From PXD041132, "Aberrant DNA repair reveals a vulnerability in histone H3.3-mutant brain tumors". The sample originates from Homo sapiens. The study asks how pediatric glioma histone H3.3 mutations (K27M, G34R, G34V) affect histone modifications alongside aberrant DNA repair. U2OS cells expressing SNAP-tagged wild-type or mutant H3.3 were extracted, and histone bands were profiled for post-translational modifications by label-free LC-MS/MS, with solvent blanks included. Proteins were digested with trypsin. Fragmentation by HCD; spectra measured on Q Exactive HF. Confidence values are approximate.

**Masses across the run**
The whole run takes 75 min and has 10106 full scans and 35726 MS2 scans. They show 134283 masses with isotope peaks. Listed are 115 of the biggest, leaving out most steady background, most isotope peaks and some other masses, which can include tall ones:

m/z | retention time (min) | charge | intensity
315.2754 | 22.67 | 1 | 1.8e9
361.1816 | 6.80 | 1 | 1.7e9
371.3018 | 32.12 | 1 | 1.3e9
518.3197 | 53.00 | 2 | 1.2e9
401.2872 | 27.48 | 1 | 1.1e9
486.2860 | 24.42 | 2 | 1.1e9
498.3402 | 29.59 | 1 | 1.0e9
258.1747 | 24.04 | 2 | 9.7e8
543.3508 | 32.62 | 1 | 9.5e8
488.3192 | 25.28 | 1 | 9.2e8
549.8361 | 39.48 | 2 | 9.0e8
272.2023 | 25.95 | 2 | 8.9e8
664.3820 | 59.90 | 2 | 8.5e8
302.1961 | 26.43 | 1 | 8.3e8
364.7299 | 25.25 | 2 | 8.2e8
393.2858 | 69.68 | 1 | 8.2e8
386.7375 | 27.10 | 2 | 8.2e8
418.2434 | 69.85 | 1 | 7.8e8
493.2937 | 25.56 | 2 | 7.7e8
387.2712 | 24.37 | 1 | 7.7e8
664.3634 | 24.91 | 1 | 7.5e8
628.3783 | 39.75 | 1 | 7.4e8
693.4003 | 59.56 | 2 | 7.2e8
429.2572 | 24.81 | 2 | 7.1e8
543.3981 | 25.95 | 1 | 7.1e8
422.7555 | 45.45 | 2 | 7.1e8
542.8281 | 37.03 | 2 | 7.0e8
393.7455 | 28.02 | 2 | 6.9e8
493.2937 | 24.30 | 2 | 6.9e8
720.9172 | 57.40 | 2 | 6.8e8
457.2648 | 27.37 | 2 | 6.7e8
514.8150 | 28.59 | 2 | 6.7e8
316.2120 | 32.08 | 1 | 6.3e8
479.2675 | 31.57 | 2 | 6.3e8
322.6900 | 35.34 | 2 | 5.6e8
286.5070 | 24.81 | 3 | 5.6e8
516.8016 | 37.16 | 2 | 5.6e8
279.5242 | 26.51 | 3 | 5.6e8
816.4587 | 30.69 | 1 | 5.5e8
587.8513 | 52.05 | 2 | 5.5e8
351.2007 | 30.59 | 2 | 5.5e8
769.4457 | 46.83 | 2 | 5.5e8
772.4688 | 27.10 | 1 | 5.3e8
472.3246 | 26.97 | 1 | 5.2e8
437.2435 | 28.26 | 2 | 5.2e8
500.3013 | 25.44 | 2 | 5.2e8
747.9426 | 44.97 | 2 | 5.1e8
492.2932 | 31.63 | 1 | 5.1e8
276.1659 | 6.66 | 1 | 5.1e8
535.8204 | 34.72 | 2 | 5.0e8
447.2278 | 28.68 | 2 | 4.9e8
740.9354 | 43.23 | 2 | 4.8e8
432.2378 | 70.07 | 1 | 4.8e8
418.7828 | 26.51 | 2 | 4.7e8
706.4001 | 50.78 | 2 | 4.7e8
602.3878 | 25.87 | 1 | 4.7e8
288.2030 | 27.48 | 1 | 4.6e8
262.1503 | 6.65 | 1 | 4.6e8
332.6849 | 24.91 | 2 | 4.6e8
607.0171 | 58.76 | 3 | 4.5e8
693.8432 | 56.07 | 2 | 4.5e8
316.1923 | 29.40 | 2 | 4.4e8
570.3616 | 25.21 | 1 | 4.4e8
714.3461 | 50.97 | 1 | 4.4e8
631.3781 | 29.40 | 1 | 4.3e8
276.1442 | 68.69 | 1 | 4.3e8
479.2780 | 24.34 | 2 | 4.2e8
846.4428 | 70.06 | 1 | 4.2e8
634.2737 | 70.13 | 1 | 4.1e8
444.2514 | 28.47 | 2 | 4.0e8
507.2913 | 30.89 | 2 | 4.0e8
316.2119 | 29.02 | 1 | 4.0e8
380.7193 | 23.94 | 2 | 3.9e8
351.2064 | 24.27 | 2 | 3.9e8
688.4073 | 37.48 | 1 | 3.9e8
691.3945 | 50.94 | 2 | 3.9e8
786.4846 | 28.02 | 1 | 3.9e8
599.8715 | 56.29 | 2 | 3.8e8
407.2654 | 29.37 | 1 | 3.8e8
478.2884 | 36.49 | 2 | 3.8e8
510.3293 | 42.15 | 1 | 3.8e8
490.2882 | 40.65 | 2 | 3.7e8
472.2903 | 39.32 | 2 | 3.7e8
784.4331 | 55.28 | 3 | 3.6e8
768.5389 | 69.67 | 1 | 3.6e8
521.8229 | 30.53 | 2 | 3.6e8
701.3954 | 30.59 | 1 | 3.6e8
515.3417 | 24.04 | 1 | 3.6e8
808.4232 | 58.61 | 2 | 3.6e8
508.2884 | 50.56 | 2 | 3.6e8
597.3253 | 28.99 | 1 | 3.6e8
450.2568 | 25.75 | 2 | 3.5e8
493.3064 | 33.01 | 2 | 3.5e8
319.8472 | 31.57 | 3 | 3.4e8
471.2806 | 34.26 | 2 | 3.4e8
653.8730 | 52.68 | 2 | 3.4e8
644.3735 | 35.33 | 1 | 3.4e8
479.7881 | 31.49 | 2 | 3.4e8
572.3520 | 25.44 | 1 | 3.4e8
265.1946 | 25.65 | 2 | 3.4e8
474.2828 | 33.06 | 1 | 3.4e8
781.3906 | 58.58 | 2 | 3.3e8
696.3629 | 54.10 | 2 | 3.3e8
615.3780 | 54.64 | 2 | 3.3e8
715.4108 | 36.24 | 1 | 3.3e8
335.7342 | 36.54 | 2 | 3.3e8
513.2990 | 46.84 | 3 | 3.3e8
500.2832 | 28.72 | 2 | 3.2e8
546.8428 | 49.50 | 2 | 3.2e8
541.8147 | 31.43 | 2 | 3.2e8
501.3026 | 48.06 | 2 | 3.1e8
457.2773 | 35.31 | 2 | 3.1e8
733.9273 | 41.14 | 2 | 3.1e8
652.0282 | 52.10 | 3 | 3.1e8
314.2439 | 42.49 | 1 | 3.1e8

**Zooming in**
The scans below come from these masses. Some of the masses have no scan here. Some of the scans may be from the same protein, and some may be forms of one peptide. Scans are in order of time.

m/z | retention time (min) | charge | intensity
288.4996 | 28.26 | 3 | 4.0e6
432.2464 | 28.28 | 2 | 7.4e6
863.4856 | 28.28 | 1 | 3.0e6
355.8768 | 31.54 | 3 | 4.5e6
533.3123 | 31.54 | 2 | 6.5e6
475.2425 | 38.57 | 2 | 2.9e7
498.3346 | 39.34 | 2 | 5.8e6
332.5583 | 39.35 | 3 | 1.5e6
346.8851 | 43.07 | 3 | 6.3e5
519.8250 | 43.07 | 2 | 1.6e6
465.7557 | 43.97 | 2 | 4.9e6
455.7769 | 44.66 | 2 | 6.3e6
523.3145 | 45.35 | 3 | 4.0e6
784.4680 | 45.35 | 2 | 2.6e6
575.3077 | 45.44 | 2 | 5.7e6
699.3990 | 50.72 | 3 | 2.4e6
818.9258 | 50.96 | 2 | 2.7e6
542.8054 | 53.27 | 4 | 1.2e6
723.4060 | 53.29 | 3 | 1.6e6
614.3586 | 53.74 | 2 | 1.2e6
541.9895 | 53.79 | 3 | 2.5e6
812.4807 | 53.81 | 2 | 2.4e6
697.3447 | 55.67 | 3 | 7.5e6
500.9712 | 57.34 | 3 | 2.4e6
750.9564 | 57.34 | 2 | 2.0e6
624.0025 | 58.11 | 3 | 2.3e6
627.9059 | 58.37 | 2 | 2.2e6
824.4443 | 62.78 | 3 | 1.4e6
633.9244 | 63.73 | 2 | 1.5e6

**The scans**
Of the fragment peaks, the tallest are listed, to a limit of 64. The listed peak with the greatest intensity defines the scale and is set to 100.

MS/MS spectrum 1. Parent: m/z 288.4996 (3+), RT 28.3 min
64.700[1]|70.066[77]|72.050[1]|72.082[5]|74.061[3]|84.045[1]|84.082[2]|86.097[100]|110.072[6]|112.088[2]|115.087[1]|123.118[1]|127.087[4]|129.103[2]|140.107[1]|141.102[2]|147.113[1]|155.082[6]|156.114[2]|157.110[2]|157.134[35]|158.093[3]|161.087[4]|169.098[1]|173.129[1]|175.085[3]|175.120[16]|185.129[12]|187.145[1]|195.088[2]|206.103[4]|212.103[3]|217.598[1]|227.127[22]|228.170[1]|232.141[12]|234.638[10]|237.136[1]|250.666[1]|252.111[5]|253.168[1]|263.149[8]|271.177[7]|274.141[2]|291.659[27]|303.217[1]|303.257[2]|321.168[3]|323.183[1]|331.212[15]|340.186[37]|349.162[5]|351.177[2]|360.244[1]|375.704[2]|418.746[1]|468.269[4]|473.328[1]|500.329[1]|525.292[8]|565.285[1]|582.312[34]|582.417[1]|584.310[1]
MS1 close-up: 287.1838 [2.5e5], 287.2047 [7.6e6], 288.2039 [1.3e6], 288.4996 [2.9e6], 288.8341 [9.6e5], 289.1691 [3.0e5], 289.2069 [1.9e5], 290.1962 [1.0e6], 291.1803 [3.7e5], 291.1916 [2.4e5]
Candidate sequences:
- LAPGGHVGR - almost certain
Source protein: Large ribosomal subunit protein uL4 (RPL4, P36578)
Labelled peaks: 70.066 [immonium P], 72.082 [immonium V], 86.097 [immonium L/I], 110.072 [immonium H], 112.088 [immonium R-17], 127.087 [int PG-28], 141.102 [int AP-28], 155.082 [int PG], 157.110 [y1-18], 157.134 [a2], 158.093 [y1-17], 169.098 [int AP], 175.120 [y1], 185.129 [b2], 195.088 [int GH], 212.103 [int PGG], 227.127 [y7(3+)], 232.141 [y2], 234.638 [y4(2+)], 237.136 [int HV], 252.111 [int GGH], 263.149 [y5(2+)], 291.659 [y6(2+)], 331.212 [y3], 340.186 [y7(2+)], 349.162 [int PGGH], 351.177 [int GGHV], 375.704 [y8(2+)], 468.269 [y4], 525.292 [y5], 565.285 [y6-17], 582.312 [y6]

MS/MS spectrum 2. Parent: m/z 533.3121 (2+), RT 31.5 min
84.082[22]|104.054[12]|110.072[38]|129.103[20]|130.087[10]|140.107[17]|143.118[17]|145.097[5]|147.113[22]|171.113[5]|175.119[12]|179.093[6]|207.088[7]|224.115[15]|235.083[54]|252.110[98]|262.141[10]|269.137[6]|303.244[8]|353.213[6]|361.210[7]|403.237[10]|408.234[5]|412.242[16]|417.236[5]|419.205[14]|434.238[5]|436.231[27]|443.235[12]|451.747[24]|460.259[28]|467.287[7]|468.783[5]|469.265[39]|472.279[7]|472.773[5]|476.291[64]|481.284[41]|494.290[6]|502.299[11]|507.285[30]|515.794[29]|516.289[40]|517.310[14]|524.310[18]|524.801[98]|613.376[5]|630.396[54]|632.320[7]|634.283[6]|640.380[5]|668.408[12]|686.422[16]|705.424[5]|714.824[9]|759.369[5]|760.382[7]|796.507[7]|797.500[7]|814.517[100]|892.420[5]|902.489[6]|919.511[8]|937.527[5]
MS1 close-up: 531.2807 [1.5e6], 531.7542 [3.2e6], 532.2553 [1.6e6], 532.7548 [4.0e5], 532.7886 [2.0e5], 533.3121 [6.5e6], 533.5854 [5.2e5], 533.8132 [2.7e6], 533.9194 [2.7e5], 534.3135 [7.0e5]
Candidate sequences:
- NHK(+56.03)LRVDK - highly likely
Source protein: Large ribosomal subunit protein uL4 (RPL4, P36578)
Labelled peaks: 84.082 [immonium K-17], 110.072 [immonium H], 129.103 [y1-18], 130.087 [y1-17], 147.113 [y1], 224.115 [a2], 235.083 [b2-17], 252.110 [b2], 262.141 [y2], 353.213 [b5(2+)], 361.210 [y3], 408.234 [a3], 419.205 [b3-17], 436.231 [b3], 451.747 [b7-17(2+)], 460.259 [b7(2+)], 467.287 [y7-18(2+)], 476.291 [y7(2+)], 517.310 [y4], 524.310 [prec-18(2+)], 524.801 [prec-17(2+)], 630.396 [y5], 705.424 [b5], 796.507 [y6-18], 814.517 [y6], 902.489 [b7-17], 919.511 [b7]

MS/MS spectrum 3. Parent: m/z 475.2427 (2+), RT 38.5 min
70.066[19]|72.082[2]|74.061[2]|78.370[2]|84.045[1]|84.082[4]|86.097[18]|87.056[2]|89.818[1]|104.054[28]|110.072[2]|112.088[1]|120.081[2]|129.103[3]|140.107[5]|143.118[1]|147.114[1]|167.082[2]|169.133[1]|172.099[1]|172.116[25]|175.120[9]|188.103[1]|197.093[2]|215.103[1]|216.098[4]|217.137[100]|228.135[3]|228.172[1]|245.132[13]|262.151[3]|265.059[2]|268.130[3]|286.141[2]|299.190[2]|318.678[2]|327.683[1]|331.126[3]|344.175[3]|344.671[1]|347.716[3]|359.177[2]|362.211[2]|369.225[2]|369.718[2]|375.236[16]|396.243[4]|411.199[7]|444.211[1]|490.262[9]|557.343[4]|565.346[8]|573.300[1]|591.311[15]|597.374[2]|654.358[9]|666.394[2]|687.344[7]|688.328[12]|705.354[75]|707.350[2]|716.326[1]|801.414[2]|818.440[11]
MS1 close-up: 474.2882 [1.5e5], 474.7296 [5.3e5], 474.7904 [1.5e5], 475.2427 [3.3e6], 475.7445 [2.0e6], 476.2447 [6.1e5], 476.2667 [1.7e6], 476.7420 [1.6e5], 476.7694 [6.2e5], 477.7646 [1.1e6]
Candidate sequences:
- MINTDLSR - almost certain
Source protein: Large ribosomal subunit protein uL4 (RPL4, P36578)
Labelled peaks: 74.061 [immonium T], 86.097 [immonium L/I], 87.056 [immonium N], 104.054 [immonium M], 112.088 [immonium R-17], 175.120 [y1], 188.103 [int NT-28], 216.098 [int NT], 217.137 [a2], 228.135 [int IN], 245.132 [b2], 262.151 [y2], 331.126 [int NTD], 344.175 [y6-18(2+)], 344.671 [y6-17(2+)], 359.177 [b3], 375.236 [y3], 444.211 [int INTD], 490.262 [y4], 573.300 [y5-18], 591.311 [y5], 687.344 [y6-18], 688.328 [b6], 705.354 [y6], 801.414 [y7-17], 818.440 [y7]

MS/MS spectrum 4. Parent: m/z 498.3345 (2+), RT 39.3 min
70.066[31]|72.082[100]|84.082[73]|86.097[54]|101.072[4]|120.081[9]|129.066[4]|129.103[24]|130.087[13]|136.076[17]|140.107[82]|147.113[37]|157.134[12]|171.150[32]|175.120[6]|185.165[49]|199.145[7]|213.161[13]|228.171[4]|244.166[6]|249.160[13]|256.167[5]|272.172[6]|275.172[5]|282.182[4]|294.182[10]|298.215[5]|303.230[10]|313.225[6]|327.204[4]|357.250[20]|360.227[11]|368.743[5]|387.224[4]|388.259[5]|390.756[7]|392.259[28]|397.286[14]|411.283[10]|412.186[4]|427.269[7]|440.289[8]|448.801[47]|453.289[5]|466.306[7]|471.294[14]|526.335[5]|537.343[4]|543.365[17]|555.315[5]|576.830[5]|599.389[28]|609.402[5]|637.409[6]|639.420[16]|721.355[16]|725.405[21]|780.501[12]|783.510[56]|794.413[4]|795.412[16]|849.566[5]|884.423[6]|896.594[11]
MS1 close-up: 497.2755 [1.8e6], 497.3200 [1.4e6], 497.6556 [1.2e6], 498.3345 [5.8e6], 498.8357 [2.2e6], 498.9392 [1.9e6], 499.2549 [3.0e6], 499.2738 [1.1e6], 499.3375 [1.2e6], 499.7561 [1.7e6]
Candidate sequences:
- VLK(+56.03)KNPLK - highly likely
Source protein: Large ribosomal subunit protein uL4 (RPL4, P36578)
Labelled peaks: 70.066 [immonium P], 72.082 [immonium V], 84.082 [immonium K-17], 86.097 [immonium L/I], 129.103 [y1-18], 130.087 [y1-17], 147.113 [y1], 185.165 [a2], 213.161 [b2], 298.215 [int LK(+56.03)], 313.225 [int K(+56.03)K], 357.250 [y3], 360.227 [b6-17(2+)], 368.743 [b6(2+)], 392.259 [y6(2+)], 397.286 [b3], 427.269 [int K(+56.03)KN], 440.289 [y7-17(2+)], 448.801 [y7(2+)], 471.294 [y4], 599.389 [y5], 639.420 [b5], 783.510 [y6], 849.566 [b7], 896.594 [y7]

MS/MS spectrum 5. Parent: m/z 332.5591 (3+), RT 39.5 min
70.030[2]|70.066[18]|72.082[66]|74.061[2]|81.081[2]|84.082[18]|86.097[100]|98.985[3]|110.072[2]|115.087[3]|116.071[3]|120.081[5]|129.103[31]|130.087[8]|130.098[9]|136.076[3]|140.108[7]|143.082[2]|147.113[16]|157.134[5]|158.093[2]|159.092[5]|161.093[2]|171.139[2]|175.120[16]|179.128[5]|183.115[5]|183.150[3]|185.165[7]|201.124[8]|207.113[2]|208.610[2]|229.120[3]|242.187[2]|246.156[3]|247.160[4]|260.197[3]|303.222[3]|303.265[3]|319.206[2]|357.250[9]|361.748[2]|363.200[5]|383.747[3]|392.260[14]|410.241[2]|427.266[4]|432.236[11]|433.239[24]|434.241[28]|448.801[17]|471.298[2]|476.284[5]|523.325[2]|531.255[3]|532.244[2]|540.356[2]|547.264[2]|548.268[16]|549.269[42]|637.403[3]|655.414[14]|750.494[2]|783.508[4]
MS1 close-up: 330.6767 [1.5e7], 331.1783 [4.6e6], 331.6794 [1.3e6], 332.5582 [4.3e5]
Same neutral mass as scan 4, in a different charge state and at about the same time. A modification may sit on another residue here, which would move the fragments between the two sites. Recurring here: scan 4's y1, y3, y4, y6, y6(2+) and y7(2+).
Candidate sequences:
- VLKK(+56.03)NPLK - highly likely
Source protein: Large ribosomal subunit protein uL4 (RPL4, P36578)
Labelled peaks: 70.066 [immonium P], 72.082 [immonium V], 74.061 [y1(2+)], 84.082 [immonium K-17], 86.097 [immonium L/I], 129.103 [y1-18], 130.087 [y1-17], 147.113 [y1], 179.128 [y3(2+)], 185.165 [a2], 242.187 [y2-18], 260.197 [y2], 357.250 [y3], 383.747 [y6-17(2+)], 392.260 [y6(2+)], 427.266 [int KK(+56.03)N], 448.801 [y7(2+)], 471.298 [y4], 655.414 [y5], 783.508 [y6]

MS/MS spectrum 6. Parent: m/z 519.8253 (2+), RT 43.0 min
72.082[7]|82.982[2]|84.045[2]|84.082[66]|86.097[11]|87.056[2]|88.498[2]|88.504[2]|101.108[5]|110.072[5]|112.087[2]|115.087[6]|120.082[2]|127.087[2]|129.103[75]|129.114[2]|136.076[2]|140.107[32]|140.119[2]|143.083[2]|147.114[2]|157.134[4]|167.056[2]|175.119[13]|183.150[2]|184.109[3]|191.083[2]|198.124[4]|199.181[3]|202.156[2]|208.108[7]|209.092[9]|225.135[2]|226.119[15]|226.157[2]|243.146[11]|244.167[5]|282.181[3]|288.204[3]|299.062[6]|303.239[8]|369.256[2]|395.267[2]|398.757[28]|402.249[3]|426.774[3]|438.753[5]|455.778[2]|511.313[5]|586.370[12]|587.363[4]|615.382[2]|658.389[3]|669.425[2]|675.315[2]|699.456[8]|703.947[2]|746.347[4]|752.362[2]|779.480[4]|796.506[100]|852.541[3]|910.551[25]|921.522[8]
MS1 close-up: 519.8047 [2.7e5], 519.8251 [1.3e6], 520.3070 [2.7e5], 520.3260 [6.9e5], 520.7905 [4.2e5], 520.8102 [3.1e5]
Candidate sequences:
- KNPLK(+56.03)NLR - highly likely
Source protein: Large ribosomal subunit protein uL4 (RPL4, P36578)
Labelled peaks: 84.082 [immonium K-17], 86.097 [immonium L/I], 87.056 [immonium N], 101.108 [a1], 112.087 [immonium R-17], 129.114 [immonium R], 175.119 [y1], 225.135 [b2-18], 226.119 [b2-17], 243.146 [b2], 288.204 [y2], 395.267 [int PLK(+56.03)], 398.757 [y6(2+)], 402.249 [y3], 455.778 [y7(2+)], 511.313 [prec-17(2+)], 586.370 [y4], 699.456 [y5], 779.480 [y6-17], 796.506 [y6], 910.551 [y7]

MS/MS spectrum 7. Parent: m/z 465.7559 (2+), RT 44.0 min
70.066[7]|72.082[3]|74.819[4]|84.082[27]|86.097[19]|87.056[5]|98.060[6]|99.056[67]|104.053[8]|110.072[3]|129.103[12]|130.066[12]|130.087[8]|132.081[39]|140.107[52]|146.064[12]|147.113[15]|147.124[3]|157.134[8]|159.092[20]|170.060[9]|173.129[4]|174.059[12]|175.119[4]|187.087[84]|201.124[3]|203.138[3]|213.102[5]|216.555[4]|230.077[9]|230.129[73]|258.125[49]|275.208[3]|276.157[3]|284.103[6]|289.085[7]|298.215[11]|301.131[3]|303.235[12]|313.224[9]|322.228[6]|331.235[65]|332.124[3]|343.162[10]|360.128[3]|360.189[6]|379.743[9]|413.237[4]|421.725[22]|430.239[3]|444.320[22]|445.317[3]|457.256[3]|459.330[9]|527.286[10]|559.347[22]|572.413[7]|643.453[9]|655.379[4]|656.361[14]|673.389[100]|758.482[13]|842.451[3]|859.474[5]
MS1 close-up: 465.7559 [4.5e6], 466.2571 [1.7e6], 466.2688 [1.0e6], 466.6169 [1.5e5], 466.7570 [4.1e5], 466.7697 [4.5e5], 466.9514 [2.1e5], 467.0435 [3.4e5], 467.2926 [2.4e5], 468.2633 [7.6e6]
Candidate sequences:
- AWNDIK(+56.03)K - highly likely
Source protein: Large ribosomal subunit protein uL4 (RPL4, P36578)
Labelled peaks: 84.082 [immonium K-17], 86.097 [immonium L/I], 87.056 [immonium N], 129.103 [y1-18], 130.087 [y1-17], 147.113 [y1], 159.092 [immonium W], 230.077 [int ND], 230.129 [a2], 258.125 [b2], 298.215 [int IK(+56.03)], 301.131 [int WN], 313.224 [y2-18], 331.235 [y2], 343.162 [int NDI], 421.725 [y6-17(2+)], 430.239 [y6(2+)], 444.320 [y3], 527.286 [int NDIK(+56.03)], 559.347 [y4], 655.379 [y5-18], 656.361 [y5-17], 673.389 [y5], 842.451 [y6-17], 859.474 [y6]

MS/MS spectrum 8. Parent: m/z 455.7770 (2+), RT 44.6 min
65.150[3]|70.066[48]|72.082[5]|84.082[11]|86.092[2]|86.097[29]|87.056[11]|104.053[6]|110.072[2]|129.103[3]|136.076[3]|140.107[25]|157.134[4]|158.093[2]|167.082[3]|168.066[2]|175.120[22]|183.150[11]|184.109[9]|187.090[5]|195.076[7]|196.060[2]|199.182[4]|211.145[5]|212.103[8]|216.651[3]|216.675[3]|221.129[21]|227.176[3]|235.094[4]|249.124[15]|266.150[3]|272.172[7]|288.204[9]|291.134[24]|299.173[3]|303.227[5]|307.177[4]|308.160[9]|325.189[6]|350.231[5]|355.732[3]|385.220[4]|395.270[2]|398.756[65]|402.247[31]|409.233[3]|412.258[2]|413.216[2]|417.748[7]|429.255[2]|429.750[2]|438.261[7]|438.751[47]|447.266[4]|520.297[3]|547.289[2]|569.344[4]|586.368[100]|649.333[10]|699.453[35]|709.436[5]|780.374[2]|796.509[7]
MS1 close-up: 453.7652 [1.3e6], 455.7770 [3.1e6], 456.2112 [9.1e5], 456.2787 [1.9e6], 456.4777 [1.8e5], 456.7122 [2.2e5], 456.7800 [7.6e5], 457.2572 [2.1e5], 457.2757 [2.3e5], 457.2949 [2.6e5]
Compared with scan 6, this peptide measures about 128.10 Da lighter. The peaks in common include that scan's y1, y2, y3, y4, y5, y6 and y6(2+).
Candidate sequences:
- NPLK(+56.03)NLR - highly likely
Source protein: Large ribosomal subunit protein uL4 (RPL4, P36578) (or a close relative)
Labelled peaks: 70.066 [immonium P], 86.097 [immonium L/I], 87.056 [a1], 158.093 [y1-17], 175.120 [y1], 183.150 [int PL-28], 184.109 [a2], 195.076 [b2-17], 211.145 [int PL], 212.103 [b2], 288.204 [y2], 299.173 [int K(+56.03)N], 307.177 [b3-18], 308.160 [b3-17], 325.189 [b3], 350.231 [y5(2+)], 385.220 [y3-17], 398.756 [y6(2+)], 402.247 [y3], 412.258 [int LK(+56.03)N], 447.266 [prec-17(2+)], 569.344 [y4-17], 586.368 [y4], 699.453 [y5], 796.509 [y6]

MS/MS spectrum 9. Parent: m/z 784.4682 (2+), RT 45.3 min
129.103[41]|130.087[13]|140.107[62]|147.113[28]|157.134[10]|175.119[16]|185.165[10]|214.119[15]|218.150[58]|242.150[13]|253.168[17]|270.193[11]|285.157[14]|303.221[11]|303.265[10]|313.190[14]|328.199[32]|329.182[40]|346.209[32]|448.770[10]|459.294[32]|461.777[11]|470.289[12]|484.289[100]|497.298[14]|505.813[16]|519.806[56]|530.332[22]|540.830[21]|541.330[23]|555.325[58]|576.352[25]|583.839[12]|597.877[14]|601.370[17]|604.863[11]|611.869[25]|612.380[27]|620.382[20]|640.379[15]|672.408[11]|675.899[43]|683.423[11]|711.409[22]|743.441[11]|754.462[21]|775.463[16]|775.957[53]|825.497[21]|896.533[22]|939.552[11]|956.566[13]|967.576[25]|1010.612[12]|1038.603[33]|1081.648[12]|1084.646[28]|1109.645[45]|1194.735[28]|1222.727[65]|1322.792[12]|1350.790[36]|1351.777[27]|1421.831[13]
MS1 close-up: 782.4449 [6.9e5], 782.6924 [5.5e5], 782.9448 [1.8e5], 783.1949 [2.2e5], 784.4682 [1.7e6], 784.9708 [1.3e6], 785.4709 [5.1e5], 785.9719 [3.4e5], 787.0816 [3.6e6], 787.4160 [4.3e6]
Candidate sequences:
- LRVDKAAAAAAALQAK - almost certain
Source protein: Large ribosomal subunit protein uL4 (RPL4, P36578)
Labelled peaks: 129.103 [y1-18], 130.087 [y1-17], 147.113 [y1], 214.119 [int AAA], 218.150 [y2], 242.150 [int LQ], 253.168 [b2-17], 270.193 [b2], 285.157 [int AAAA], 313.190 [int ALQ], 328.199 [y3-18], 329.182 [y3-17], 346.209 [y3], 448.770 [b9(2+)], 459.294 [y4], 484.289 [b4], 519.806 [b11(2+)], 530.332 [y5], 555.325 [b12(2+)], 601.370 [y6], 611.869 [b13(2+)], 612.380 [b5], 672.408 [y7], 675.899 [b14(2+)], 683.423 [b6], 711.409 [b15(2+)], 743.441 [y8], 754.462 [b7], 775.463 [prec-18(2+)], 775.957 [prec-17(2+)], 825.497 [b8], 896.533 [b9], 956.566 [y11], 967.576 [b10], 1010.612 [a11], 1038.603 [b11], 1081.648 [a12], 1084.646 [y12], 1109.645 [b12], 1194.735 [a13], 1222.727 [b13], 1322.792 [a14], 1350.790 [b14], 1421.831 [b15]

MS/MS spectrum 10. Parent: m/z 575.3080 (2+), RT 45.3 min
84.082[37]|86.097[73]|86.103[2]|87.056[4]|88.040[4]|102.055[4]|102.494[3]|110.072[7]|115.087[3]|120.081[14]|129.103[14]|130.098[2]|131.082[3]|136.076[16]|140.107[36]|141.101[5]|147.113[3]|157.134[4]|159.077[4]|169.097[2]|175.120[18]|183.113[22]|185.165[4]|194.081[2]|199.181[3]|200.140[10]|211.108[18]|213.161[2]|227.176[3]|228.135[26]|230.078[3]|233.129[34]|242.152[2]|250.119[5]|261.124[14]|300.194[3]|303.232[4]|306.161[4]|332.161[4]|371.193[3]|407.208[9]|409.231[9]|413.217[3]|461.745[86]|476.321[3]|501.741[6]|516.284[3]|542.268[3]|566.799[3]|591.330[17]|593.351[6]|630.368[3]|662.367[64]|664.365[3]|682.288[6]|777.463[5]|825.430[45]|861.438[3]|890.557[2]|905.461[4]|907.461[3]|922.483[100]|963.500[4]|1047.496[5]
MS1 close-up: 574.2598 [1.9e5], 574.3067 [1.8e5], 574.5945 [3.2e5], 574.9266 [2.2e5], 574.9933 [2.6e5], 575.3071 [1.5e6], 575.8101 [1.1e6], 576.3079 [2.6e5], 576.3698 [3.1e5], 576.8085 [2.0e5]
Candidate sequences:
- LNPYAK(+56.03)TMR - highly likely
Source protein: Large ribosomal subunit protein uL4 (RPL4, P36578)
Labelled peaks: 86.097 [immonium L/I], 87.056 [immonium N], 136.076 [immonium Y], 175.120 [y1], 200.140 [a2], 211.108 [b2-17], 228.135 [b2], 233.129 [int PY-28], 261.124 [int PY], 306.161 [y2], 332.161 [int PYA], 407.208 [y3], 413.217 [y6(2+)], 461.745 [y7(2+)], 516.284 [int PYAK(+56.03)], 542.268 [b5-17], 566.799 [prec-17(2+)], 591.330 [y4], 662.367 [y5], 825.430 [y6], 905.461 [y7-17], 922.483 [y7]

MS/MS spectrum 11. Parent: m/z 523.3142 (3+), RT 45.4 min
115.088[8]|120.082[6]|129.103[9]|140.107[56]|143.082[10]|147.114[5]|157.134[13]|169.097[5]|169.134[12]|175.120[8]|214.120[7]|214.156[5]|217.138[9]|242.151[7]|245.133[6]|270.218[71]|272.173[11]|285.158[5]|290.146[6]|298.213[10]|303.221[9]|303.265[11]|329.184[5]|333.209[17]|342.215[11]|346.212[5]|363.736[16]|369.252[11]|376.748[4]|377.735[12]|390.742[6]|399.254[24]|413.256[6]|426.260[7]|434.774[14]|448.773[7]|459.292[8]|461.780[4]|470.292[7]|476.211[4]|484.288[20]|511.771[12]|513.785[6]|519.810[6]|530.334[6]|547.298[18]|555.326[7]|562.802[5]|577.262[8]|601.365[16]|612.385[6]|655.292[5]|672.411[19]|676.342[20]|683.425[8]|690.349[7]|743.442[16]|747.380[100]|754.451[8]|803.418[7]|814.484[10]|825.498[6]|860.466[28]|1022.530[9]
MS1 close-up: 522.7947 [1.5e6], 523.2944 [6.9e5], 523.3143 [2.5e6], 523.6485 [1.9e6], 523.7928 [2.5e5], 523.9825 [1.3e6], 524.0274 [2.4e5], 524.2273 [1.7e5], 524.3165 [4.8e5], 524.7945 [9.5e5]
The same neutral mass as scan 9, at another charge and at about the same time. The peaks in common include scan 9's b12(2+), y1, y3, y4, y5, y6, y7 and y8.
Candidate sequences:
- LRVDKAAAAAAALQAK - almost certain
Source protein: Large ribosomal subunit protein uL4 (RPL4, P36578)
Labelled peaks: 129.103 [y1-18], 147.114 [y1], 214.120 [int AAA], 285.158 [int AAAA], 329.184 [y3-17], 333.209 [b6-18(2+)], 342.215 [b6(2+)], 346.212 [y3], 377.735 [b7(2+)], 413.256 [b8(2+)], 448.773 [b9(2+)], 459.292 [y4], 484.288 [b4], 519.810 [b11(2+)], 530.334 [y5], 555.326 [b12(2+)], 601.365 [y6], 612.385 [b5], 672.411 [y7], 683.425 [b6], 743.442 [y8], 754.451 [b7], 814.484 [y9], 825.498 [b8]

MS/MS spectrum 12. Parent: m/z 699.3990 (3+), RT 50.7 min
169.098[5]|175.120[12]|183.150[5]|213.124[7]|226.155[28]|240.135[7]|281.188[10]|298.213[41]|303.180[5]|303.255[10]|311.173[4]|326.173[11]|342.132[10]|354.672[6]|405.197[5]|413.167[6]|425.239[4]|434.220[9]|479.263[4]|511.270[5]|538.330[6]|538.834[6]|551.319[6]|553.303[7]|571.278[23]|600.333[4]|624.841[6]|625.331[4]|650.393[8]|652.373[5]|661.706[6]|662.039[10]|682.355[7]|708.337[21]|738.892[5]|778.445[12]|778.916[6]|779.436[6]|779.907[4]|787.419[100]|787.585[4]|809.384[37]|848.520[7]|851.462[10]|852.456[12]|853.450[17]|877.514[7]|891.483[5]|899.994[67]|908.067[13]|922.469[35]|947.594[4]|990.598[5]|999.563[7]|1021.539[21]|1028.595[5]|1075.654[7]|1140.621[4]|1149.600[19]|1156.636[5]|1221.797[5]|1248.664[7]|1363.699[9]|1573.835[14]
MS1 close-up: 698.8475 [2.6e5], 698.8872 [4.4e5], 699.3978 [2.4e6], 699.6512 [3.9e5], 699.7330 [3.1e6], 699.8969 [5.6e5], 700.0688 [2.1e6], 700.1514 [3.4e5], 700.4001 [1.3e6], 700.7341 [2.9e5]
Candidate sequences:
- LK(+56.03)PKPIDVQVITHHMQR - highly likely
Source protein: Actin-related protein 3 (ACTR3, P61158)
Labelled peaks: 175.120 [y1], 226.155 [int PK], 281.188 [b2-17], 298.213 [b2], 303.180 [y2], 326.173 [int PID], 354.672 [y5(2+)], 405.197 [y6(2+)], 425.239 [int PIDV], 434.220 [y3], 511.270 [y8(2+)], 538.330 [b9(2+)], 538.834 [b9(2+) isotope], 551.319 [int PKPID], 553.303 [int PIDVQ], 571.278 [y4], 600.333 [y15(3+)], 624.841 [y10(2+)], 650.393 [int PKPIDV], 652.373 [int PIDVQV], 661.706 [y16(3+)], 662.039 [y16(3+) isotope], 682.355 [y11(2+)], 708.337 [y5], 738.892 [y12(2+)], 787.419 [y13(2+)], 809.384 [y6], 848.520 [b7], 851.462 [y14(2+)], 891.483 [y15-17(2+)], 899.994 [y15(2+)], 922.469 [y7], 947.594 [b8], 1021.539 [y8], 1075.654 [b9], 1149.600 [y9], 1248.664 [y10], 1363.699 [y11], 1573.835 [y13]

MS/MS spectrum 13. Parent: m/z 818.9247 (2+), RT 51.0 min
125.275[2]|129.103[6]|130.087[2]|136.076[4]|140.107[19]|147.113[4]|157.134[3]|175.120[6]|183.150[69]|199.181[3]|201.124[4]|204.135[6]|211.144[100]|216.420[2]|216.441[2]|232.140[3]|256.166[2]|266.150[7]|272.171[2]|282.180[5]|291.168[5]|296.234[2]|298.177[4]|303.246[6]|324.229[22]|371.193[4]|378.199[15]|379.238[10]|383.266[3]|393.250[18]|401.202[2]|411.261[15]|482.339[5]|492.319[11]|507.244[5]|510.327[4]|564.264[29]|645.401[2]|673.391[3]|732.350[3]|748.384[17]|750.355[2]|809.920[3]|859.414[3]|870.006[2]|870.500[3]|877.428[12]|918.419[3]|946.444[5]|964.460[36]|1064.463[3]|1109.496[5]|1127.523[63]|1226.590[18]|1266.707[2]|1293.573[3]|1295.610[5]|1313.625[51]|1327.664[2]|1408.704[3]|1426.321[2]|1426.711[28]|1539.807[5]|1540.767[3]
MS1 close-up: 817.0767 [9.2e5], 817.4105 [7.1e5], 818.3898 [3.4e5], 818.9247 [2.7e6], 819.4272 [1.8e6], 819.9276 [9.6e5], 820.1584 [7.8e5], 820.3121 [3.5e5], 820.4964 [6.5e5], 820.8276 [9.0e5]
Candidate sequences:
- PLISVYSEK(+56.03)GESSGK - highly likely
Source protein: Large ribosomal subunit protein uL4 (RPL4, P36578)
Labelled peaks: 129.103 [y1-18], 130.087 [y1-17], 136.076 [immonium Y], 147.113 [y1], 183.150 [a2], 201.124 [int IS], 204.135 [y2], 211.144 [b2], 291.168 [y3], 296.234 [a3], 324.229 [b3], 371.193 [int EK(+56.03)G], 378.199 [y4], 383.266 [a4], 393.250 [b4-18], 401.202 [int SEK(+56.03)], 411.261 [b4], 492.319 [b5-18], 507.244 [y5], 510.327 [b5], 564.264 [y6], 645.401 [a6], 673.391 [b6], 748.384 [y7], 809.920 [prec-18(2+)], 859.414 [y8-18], 877.428 [y8], 946.444 [y9-18], 964.460 [y9], 1127.523 [y10], 1226.590 [y11], 1295.610 [y12-18], 1313.625 [y12], 1408.704 [y13-18], 1426.711 [y13]

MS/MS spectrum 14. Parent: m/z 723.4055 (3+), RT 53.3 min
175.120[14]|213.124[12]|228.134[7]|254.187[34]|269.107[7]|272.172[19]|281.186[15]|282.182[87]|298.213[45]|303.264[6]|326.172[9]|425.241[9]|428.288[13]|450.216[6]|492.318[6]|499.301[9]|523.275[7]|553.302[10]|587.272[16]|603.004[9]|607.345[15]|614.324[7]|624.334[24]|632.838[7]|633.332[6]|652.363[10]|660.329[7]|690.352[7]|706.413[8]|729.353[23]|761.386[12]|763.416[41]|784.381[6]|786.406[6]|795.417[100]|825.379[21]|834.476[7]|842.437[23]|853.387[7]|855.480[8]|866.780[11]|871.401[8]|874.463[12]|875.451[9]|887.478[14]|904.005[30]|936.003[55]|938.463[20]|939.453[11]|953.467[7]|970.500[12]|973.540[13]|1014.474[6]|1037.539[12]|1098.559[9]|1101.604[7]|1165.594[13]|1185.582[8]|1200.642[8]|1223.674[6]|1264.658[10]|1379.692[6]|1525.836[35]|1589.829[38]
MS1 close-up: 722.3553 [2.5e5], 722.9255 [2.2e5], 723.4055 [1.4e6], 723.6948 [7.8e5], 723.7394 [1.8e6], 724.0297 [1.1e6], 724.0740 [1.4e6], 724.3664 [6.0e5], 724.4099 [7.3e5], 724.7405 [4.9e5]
Relative to scan 12, this peptide measures about 72.02 Da heavier. Recurring here: that scan's b2 and y1. Shifted by that mass, divided by the ion's charge: that scan's y14(2+) to 887.478, y15(2+) to 936.003.
Candidate sequences:
- LK(+56.03)PK(+56.03)PIDVQVITHHM(+15.99)QR - highly likely
Source protein: Actin-related protein 3 (ACTR3, P61158)
Labelled peaks: 175.120 [y1], 281.186 [b2-17], 298.213 [b2], 326.172 [int PID], 425.241 [int PIDV], 450.216 [y3], 492.318 [int PK(+56.03)PI], 523.275 [y4-64], 553.302 [int PIDVQ], 587.272 [y4], 607.345 [int PK(+56.03)PID], 632.838 [y10(2+)], 690.352 [y11(2+)], 706.413 [int PK(+56.03)PIDV], 761.386 [y6-64], 763.416 [y13-64(2+)], 786.406 [y13-18(2+)], 795.417 [y13(2+)], 825.379 [y6], 855.480 [y14-64(2+)], 874.463 [y7-64], 887.478 [y14(2+)], 904.005 [y15-64(2+)], 936.003 [y15(2+)], 938.463 [y7], 973.540 [y8-64], 1037.539 [y8], 1165.594 [y9], 1264.658 [y10], 1379.692 [y11], 1525.836 [y13-64], 1589.829 [y13]

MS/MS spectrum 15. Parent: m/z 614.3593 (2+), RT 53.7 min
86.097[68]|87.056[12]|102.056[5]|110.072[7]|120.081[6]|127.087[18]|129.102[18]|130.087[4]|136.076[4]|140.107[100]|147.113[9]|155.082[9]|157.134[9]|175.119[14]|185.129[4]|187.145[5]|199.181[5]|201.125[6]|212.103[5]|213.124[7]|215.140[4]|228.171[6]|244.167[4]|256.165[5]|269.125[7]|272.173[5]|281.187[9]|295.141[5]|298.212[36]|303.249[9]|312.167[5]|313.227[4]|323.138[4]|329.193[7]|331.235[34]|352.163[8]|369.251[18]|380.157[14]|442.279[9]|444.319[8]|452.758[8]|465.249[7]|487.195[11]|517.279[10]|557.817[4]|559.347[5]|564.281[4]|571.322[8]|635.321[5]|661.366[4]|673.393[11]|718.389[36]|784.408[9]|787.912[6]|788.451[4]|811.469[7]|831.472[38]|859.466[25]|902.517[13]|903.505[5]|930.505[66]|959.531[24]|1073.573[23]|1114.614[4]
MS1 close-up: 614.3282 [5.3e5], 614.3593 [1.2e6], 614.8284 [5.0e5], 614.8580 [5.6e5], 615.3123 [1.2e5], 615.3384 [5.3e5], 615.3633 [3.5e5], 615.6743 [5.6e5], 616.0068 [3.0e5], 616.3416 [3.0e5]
Relative to scan 7, this peptide measures about 297.21 Da heavier. Shared peaks include that scan's y1, y2, y3, y4, y5 and y6.
Candidate sequences:
- LK(+56.03)AWNDIK(+56.03)K - highly likely
Source protein: Large ribosomal subunit protein uL4 (RPL4, P36578)
Labelled peaks: 86.097 [immonium L/I], 87.056 [immonium N], 129.102 [y1-18], 130.087 [y1-17], 147.113 [y1], 281.187 [b2-17], 298.212 [b2], 331.235 [y2], 369.251 [b3], 444.319 [y3], 487.195 [int AWND], 557.817 [y8(2+)], 559.347 [y4], 673.393 [y5], 859.466 [y6], 930.505 [y7]

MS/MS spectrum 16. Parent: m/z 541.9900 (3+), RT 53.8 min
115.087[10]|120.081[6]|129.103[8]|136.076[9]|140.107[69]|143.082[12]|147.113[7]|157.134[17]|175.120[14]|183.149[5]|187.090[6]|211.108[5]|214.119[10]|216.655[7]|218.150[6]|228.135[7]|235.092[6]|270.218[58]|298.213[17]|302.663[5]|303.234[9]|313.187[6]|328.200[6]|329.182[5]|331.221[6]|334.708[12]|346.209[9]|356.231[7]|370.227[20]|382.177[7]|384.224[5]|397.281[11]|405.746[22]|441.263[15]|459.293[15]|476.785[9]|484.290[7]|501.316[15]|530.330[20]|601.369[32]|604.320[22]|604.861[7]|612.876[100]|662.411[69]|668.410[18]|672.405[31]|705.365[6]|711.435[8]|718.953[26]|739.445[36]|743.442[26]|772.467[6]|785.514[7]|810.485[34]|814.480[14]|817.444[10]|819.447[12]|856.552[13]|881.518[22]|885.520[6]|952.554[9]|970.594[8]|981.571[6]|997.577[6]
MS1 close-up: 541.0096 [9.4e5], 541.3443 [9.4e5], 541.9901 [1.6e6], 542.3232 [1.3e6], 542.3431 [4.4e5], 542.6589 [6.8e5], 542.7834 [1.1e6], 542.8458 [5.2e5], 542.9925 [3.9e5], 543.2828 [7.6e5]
Against scan 9, this peptide measures about 56.03 Da heavier. The peaks in common include scan 9's y1, y2, y3, y4, y5, y6, y7 and y8. Shifted by that mass: that scan's b5 to 668.410, b6 to 739.445, b7 to 810.485, b8 to 881.518, b9 to 952.554.
Candidate sequences:
- LRVDK(+56.03)AAAAAAALQAK - highly likely
Source protein: Large ribosomal subunit protein uL4 (RPL4, P36578)
Labelled peaks: 129.103 [y1-18], 147.113 [y1], 214.119 [int AAA], 218.150 [y2], 313.187 [int ALQ], 328.200 [y3-18], 329.182 [y3-17], 334.708 [b5(2+)], 346.209 [y3], 370.227 [b6(2+)], 384.224 [int AALQ], 405.746 [b7(2+)], 441.263 [b8(2+)], 459.293 [y4], 476.785 [b9(2+)], 484.290 [b4], 530.330 [y5], 601.369 [y6], 668.410 [b5], 672.405 [y7], 739.445 [b6], 743.442 [y8], 810.485 [b7], 814.480 [y9], 881.518 [b8], 885.520 [y10], 952.554 [b9]

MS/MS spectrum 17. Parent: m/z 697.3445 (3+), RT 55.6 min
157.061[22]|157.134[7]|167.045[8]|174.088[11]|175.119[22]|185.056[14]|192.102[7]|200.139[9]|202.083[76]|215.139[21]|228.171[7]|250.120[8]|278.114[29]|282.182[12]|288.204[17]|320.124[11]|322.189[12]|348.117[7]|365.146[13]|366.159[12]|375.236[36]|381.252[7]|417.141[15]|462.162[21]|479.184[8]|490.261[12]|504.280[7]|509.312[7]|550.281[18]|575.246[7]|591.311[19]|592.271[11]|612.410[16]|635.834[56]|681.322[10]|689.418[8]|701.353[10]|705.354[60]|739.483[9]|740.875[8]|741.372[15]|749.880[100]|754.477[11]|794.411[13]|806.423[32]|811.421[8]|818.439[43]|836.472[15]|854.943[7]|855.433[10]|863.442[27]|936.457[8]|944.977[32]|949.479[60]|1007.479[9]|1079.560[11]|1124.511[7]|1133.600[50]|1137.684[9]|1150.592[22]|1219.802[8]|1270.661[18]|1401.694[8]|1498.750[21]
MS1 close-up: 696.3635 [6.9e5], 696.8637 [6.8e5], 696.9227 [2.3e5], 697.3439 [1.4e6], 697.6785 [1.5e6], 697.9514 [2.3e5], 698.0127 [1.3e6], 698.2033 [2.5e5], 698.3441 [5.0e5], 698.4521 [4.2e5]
Compared with scan 3, the neutral mass is about 1140.54 Da heavier. Recurring here: that scan's y1, y3, y4, y5, y6 and y7.
Candidate sequences:
- SNYNLPMHK(+56.03)MINTDLSR - highly likely
Source protein: Large ribosomal subunit protein uL4 (RPL4, P36578)
Labelled peaks: 174.088 [a2], 175.119 [y1], 185.056 [b2-17], 202.083 [b2], 250.120 [int NY-28], 278.114 [int NY], 322.189 [int HK(+56.03)], 348.117 [b3-17], 365.146 [b3], 366.159 [int PMH], 375.236 [y3], 462.162 [b4-17], 479.184 [b4], 490.261 [y4], 550.281 [int PMHK(+56.03)], 575.246 [b5-17], 591.311 [y5], 592.271 [b5], 635.834 [y10(2+)], 681.322 [int PMHK(+56.03)M], 701.353 [y11(2+)], 705.354 [y6], 740.875 [y12-18(2+)], 741.372 [y12-17(2+)], 749.880 [y12(2+)], 794.411 [int PMHK(+56.03)MI], 806.423 [y13(2+)], 818.439 [y7], 863.442 [y14(2+)], 936.457 [y15-17(2+)], 944.977 [y15(2+)], 949.479 [y8], 1133.600 [y9], 1270.661 [y10], 1401.694 [y11], 1498.750 [y12]

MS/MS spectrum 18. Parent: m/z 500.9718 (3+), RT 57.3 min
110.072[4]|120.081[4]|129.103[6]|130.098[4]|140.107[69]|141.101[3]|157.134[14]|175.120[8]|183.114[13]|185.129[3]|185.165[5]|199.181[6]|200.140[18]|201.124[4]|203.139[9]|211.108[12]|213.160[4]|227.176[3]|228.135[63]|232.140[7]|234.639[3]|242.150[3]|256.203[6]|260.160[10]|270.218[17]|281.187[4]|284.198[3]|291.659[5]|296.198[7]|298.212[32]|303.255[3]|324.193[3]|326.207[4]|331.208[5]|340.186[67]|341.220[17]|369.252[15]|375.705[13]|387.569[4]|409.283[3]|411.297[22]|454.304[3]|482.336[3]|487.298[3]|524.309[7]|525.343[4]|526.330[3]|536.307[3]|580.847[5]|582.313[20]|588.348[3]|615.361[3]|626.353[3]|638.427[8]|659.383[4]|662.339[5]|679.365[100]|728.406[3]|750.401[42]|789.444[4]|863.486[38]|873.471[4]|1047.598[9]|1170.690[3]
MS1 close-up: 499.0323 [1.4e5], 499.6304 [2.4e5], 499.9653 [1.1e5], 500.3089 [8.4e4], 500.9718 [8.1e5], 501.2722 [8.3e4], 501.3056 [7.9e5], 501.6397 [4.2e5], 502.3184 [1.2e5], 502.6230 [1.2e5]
Compared with scan 1, this peptide measures about 637.42 Da heavier. The peaks in common include scan 1's y1, y2, y3, y4(2+), y6, y6(2+), y7(2+) and y8(2+).
Candidate sequences:
- LNILK(+56.03)LAPGGHVGR - highly likely
Source protein: Large ribosomal subunit protein uL4 (RPL4, P36578)
Labelled peaks: 110.072 [immonium H], 157.134 [int LA-28], 175.120 [y1], 185.129 [int LA], 199.181 [int IL-28], 200.140 [a2], 211.108 [b2-17], 227.176 [int IL], 228.135 [b2], 232.140 [y2], 234.639 [y4(2+)], 270.218 [int LK(+56.03)-28], 291.659 [y6(2+)], 298.212 [int LK(+56.03)], 324.193 [b3-17], 331.208 [y3], 340.186 [y7(2+)], 341.220 [b3], 369.252 [int K(+56.03)LA], 375.705 [y8(2+)], 387.569 [y11(3+)], 411.297 [int ILK(+56.03)], 454.304 [b4], 482.336 [int LK(+56.03)LA], 524.309 [y10(2+)], 525.343 [int NILK(+56.03)], 580.847 [y11(2+)], 582.313 [y6], 638.427 [b5], 662.339 [y7-17], 679.365 [y7], 750.401 [y8], 863.486 [y9], 1047.598 [y10], 1170.690 [b11]

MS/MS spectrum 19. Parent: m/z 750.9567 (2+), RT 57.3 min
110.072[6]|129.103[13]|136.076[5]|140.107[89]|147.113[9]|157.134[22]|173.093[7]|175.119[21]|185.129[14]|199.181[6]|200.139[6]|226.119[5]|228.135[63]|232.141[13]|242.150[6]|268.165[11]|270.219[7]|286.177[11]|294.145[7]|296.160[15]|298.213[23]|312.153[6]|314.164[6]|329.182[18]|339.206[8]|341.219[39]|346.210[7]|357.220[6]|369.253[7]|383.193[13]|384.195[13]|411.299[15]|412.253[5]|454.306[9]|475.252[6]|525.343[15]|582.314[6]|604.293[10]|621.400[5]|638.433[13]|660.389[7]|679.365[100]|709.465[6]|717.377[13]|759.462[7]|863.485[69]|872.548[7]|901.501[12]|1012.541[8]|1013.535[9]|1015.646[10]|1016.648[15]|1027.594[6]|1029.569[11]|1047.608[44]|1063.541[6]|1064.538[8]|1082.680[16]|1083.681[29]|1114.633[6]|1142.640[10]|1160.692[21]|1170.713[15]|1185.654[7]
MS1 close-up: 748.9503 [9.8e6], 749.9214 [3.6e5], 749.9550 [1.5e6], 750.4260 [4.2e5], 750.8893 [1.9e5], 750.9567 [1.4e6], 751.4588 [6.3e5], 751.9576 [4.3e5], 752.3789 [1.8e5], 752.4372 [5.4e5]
The same neutral mass as scan 18, in a different charge state and at about the same time. Shared peaks include that scan's b4, b11, y1, y2, y6, y7, y9 and y10.
Candidate sequences:
- LNILK(+56.03)LAPGGHVGR - highly likely
Source protein: Large ribosomal subunit protein uL4 (RPL4, P36578)
Labelled peaks: 110.072 [immonium H], 157.134 [int LA-28], 175.119 [y1], 185.129 [int LA], 200.139 [a2], 226.119 [int APG], 228.135 [b2], 232.141 [y2], 270.219 [int LK(+56.03)-28], 298.213 [int LK(+56.03)], 339.206 [int LAPG], 341.219 [b3], 369.253 [int K(+56.03)LA], 411.299 [int ILK(+56.03)], 454.306 [b4], 525.343 [int NILK(+56.03)], 582.314 [y6], 621.400 [b5-17], 679.365 [y7], 863.485 [y9], 1047.608 [y10], 1160.692 [y11], 1170.713 [b11]

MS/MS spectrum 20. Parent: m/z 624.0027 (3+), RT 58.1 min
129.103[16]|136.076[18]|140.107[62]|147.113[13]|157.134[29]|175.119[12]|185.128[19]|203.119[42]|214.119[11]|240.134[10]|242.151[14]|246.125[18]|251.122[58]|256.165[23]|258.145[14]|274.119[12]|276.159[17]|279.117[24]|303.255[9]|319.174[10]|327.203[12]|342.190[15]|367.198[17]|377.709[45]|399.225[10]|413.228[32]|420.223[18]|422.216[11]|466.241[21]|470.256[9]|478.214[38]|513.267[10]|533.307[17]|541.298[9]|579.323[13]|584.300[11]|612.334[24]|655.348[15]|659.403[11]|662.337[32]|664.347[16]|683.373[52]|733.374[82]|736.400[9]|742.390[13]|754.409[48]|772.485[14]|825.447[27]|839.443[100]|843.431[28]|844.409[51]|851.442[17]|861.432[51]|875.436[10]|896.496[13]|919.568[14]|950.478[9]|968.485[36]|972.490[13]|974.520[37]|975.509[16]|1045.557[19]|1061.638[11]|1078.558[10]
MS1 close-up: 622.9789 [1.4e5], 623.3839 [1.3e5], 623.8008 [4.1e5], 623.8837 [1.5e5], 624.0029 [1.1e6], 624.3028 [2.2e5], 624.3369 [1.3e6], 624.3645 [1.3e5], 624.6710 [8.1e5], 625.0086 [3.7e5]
Candidate sequences:
- VDK(+56.03)AAAAAAALQAK(+56.03)SDEK - about even
Source protein: Large ribosomal subunit protein uL4 (RPL4, P36578), if the peptide is right
Labelled peaks: 129.103 [y1-18], 147.113 [y1], 157.134 [int AL-28], 185.128 [int AL], 214.119 [int AAA], 242.151 [int LQ], 256.165 [int K(+56.03)A], 258.145 [y2-18], 276.159 [y2], 327.203 [int K(+56.03)AA], 342.190 [b7(2+)], 377.709 [b8(2+)], 399.225 [b3], 413.228 [b9(2+)], 422.216 [y7-18(2+)], 470.256 [b4], 478.214 [y4], 541.298 [b5], 612.334 [b6], 662.337 [y5], 683.373 [b7], 733.374 [y6], 736.400 [y15(2+)], 754.409 [b8], 825.447 [b9], 843.431 [y7-18], 844.409 [y7-17], 861.432 [y7], 974.520 [y8], 1045.557 [y9]

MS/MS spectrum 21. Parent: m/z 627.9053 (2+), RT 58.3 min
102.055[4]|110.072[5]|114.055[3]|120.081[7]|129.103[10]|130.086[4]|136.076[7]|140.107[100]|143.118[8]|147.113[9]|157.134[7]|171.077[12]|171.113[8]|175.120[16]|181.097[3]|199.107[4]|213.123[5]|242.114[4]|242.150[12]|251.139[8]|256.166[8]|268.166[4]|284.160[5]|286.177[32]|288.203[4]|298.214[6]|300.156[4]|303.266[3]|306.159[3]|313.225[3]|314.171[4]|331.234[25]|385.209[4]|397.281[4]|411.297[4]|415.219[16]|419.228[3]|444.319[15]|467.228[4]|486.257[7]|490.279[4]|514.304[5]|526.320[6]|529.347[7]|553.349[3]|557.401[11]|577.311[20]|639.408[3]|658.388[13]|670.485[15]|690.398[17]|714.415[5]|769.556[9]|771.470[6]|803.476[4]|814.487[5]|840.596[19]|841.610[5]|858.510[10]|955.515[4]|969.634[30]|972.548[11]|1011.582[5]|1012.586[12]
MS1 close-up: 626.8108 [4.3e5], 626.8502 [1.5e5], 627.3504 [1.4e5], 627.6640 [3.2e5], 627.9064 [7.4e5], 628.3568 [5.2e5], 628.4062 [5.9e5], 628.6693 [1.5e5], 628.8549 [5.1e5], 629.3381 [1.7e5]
Candidate sequences:
- TK(+56.03)EAVLLLK(+56.03)K - highly likely
Source protein: Large ribosomal subunit protein uL4 (RPL4, P36578)
Labelled peaks: 102.055 [immonium E], 129.103 [y1-18], 130.086 [y1-17], 147.113 [y1], 268.166 [b2-18], 284.160 [b5-18(2+)], 286.177 [b2], 300.156 [int EAV], 313.225 [y2-18], 331.234 [y2], 385.209 [int K(+56.03)EA], 397.281 [int AVLL], 411.297 [int LLK(+56.03)], 415.219 [b3], 444.319 [y3], 486.257 [b4], 557.401 [y4], 670.485 [y5], 769.556 [y6], 840.596 [y7], 969.634 [y8]

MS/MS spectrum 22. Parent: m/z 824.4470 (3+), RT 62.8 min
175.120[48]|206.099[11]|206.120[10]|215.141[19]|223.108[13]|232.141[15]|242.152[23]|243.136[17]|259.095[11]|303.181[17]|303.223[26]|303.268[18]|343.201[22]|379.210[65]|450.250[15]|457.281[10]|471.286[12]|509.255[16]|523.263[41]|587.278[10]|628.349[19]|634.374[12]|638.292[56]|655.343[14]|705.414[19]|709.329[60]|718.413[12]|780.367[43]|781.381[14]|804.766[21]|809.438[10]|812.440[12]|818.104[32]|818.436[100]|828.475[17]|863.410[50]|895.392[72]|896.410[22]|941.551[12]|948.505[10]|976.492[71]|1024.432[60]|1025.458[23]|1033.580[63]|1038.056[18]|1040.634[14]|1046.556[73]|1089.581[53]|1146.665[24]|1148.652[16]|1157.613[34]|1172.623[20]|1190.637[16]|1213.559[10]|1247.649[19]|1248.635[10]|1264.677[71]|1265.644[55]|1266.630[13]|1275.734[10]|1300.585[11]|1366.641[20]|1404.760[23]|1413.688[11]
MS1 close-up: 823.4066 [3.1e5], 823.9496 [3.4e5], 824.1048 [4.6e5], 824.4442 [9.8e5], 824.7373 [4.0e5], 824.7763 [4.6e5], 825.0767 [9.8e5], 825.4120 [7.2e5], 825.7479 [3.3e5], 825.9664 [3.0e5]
Candidate sequences:
- RPLYK(+56.03)NIVLSGGSTMFRDFGR as its M+1 isotope - about even
Source protein: Actin-related protein 3 (ACTR3, P61158), if the peptide is right
Labelled peaks: 175.120 [y1], 232.141 [y2], 379.210 [y3], 471.286 [b7(2+)], 587.278 [y10(2+)], 818.104 [prec-18(3+)], 818.436 [prec-17(3+)], 828.475 [b6], 941.551 [b7], 1038.056 [b18-17(2+)], 1040.634 [b8], 1046.556 [b18(2+)], 1157.613 [y20(2+)], 1213.559 [y11-17], 1300.585 [y12-17]

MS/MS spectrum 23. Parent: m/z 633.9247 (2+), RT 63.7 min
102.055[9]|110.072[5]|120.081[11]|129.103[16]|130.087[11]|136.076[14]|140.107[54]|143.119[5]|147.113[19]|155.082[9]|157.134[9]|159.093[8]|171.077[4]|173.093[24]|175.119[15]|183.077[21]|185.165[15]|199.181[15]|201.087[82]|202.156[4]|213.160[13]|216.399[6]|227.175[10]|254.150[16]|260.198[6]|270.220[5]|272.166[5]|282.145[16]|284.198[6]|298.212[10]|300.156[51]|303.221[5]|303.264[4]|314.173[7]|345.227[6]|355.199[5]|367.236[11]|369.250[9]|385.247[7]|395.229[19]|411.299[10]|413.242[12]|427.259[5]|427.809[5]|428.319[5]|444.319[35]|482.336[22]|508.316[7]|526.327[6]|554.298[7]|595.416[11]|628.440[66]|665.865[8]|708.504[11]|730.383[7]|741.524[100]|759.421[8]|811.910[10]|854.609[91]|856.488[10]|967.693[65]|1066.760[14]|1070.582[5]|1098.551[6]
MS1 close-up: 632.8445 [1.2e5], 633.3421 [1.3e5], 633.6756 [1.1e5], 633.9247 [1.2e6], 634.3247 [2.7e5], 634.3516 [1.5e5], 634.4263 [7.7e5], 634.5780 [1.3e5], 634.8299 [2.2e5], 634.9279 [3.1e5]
Candidate sequences:
- EAVLLLK(+56.03)K(+56.03)LK - highly likely
Source protein: Large ribosomal subunit protein uL4 (RPL4, P36578)
Labelled peaks: 102.055 [a1], 129.103 [y1-18], 130.087 [y1-17], 147.113 [y1], 173.093 [a2], 183.077 [b2-18], 185.165 [int VL-28], 199.181 [int LL-28], 201.087 [b2], 213.160 [int VL], 227.175 [int LL], 260.198 [y2], 270.220 [int LK(+56.03)-28], 282.145 [b3-18], 284.198 [int AVL], 298.212 [int LK(+56.03)], 300.156 [b3], 369.250 [int K(+56.03)K(+56.03)], 385.247 [a4], 395.229 [b4-18], 411.299 [int LLK(+56.03)], 413.242 [b4], 427.809 [y6(2+)], 444.319 [y3], 482.336 [int LK(+56.03)K(+56.03)], 508.316 [b5-18], 526.327 [b5], 595.416 [int LLK(+56.03)K(+56.03)], 628.440 [y4], 741.524 [y5], 854.609 [y6], 967.693 [y7], 1066.760 [y8]

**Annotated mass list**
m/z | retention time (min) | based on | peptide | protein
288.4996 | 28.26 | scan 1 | LAPGGHVGR | RPL4
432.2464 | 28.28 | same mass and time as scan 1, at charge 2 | LAPGGHVGR | RPL4
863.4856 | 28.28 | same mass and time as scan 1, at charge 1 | LAPGGHVGR | RPL4
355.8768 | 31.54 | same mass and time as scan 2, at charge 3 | NHK(+56.03)LRVDK | RPL4
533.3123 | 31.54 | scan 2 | NHK(+56.03)LRVDK | RPL4
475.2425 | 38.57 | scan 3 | MINTDLSR | RPL4
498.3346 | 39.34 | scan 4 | VLK(+56.03)KNPLK | RPL4
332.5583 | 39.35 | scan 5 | VLKK(+56.03)NPLK | RPL4
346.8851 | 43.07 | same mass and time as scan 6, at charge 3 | KNPLK(+56.03)NLR | RPL4
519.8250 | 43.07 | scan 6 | KNPLK(+56.03)NLR | RPL4
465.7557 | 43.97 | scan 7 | AWNDIK(+56.03)K | RPL4
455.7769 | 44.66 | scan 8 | NPLK(+56.03)NLR | RPL4 (or a close relative)
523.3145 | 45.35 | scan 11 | LRVDKAAAAAAALQAK | RPL4
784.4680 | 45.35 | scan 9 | LRVDKAAAAAAALQAK | RPL4
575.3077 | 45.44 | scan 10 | LNPYAK(+56.03)TMR | RPL4
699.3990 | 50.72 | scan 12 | LK(+56.03)PKPIDVQVITHHMQR | ACTR3
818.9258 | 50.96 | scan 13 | PLISVYSEK(+56.03)GESSGK | RPL4
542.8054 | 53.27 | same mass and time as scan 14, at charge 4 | LK(+56.03)PK(+56.03)PIDVQVITHHM(+15.99)QR | ACTR3
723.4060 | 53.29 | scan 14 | LK(+56.03)PK(+56.03)PIDVQVITHHM(+15.99)QR | ACTR3
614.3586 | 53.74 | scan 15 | LK(+56.03)AWNDIK(+56.03)K | RPL4
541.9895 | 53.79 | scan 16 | LRVDK(+56.03)AAAAAAALQAK | RPL4
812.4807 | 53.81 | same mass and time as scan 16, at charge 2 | LRVDK(+56.03)AAAAAAALQAK | RPL4
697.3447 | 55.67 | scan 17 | SNYNLPMHK(+56.03)MINTDLSR | RPL4
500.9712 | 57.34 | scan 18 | LNILK(+56.03)LAPGGHVGR | RPL4
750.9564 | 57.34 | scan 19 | LNILK(+56.03)LAPGGHVGR | RPL4
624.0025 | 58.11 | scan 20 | VDK(+56.03)AAAAAAALQAK(+56.03)SDEK (only a guess) | RPL4, if the peptide is right
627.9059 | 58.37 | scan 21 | TK(+56.03)EAVLLLK(+56.03)K | RPL4
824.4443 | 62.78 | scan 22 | RPLYK(+56.03)NIVLSGGSTMFRDFGR as its M+1 isotope (only a guess) | ACTR3, if the peptide is right
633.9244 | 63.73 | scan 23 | EAVLLLK(+56.03)K(+56.03)LK | RPL4

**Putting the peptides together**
- Scans 1, 2, 3, 4, 5, 6, 7, 8, 9, 10, 11, 13, 15, 16, 17, 18, 19, 21 and 23: 15 peptides of Large ribosomal subunit protein uL4 (RPL4, P36578). These scans cover residues 6-20, 164-182, 235-248, 275-291, 313-323, 328-336 and 346-364 of its 427 residues. 1 of the peptides could also come from a close relative. Scan 20 may belong here too.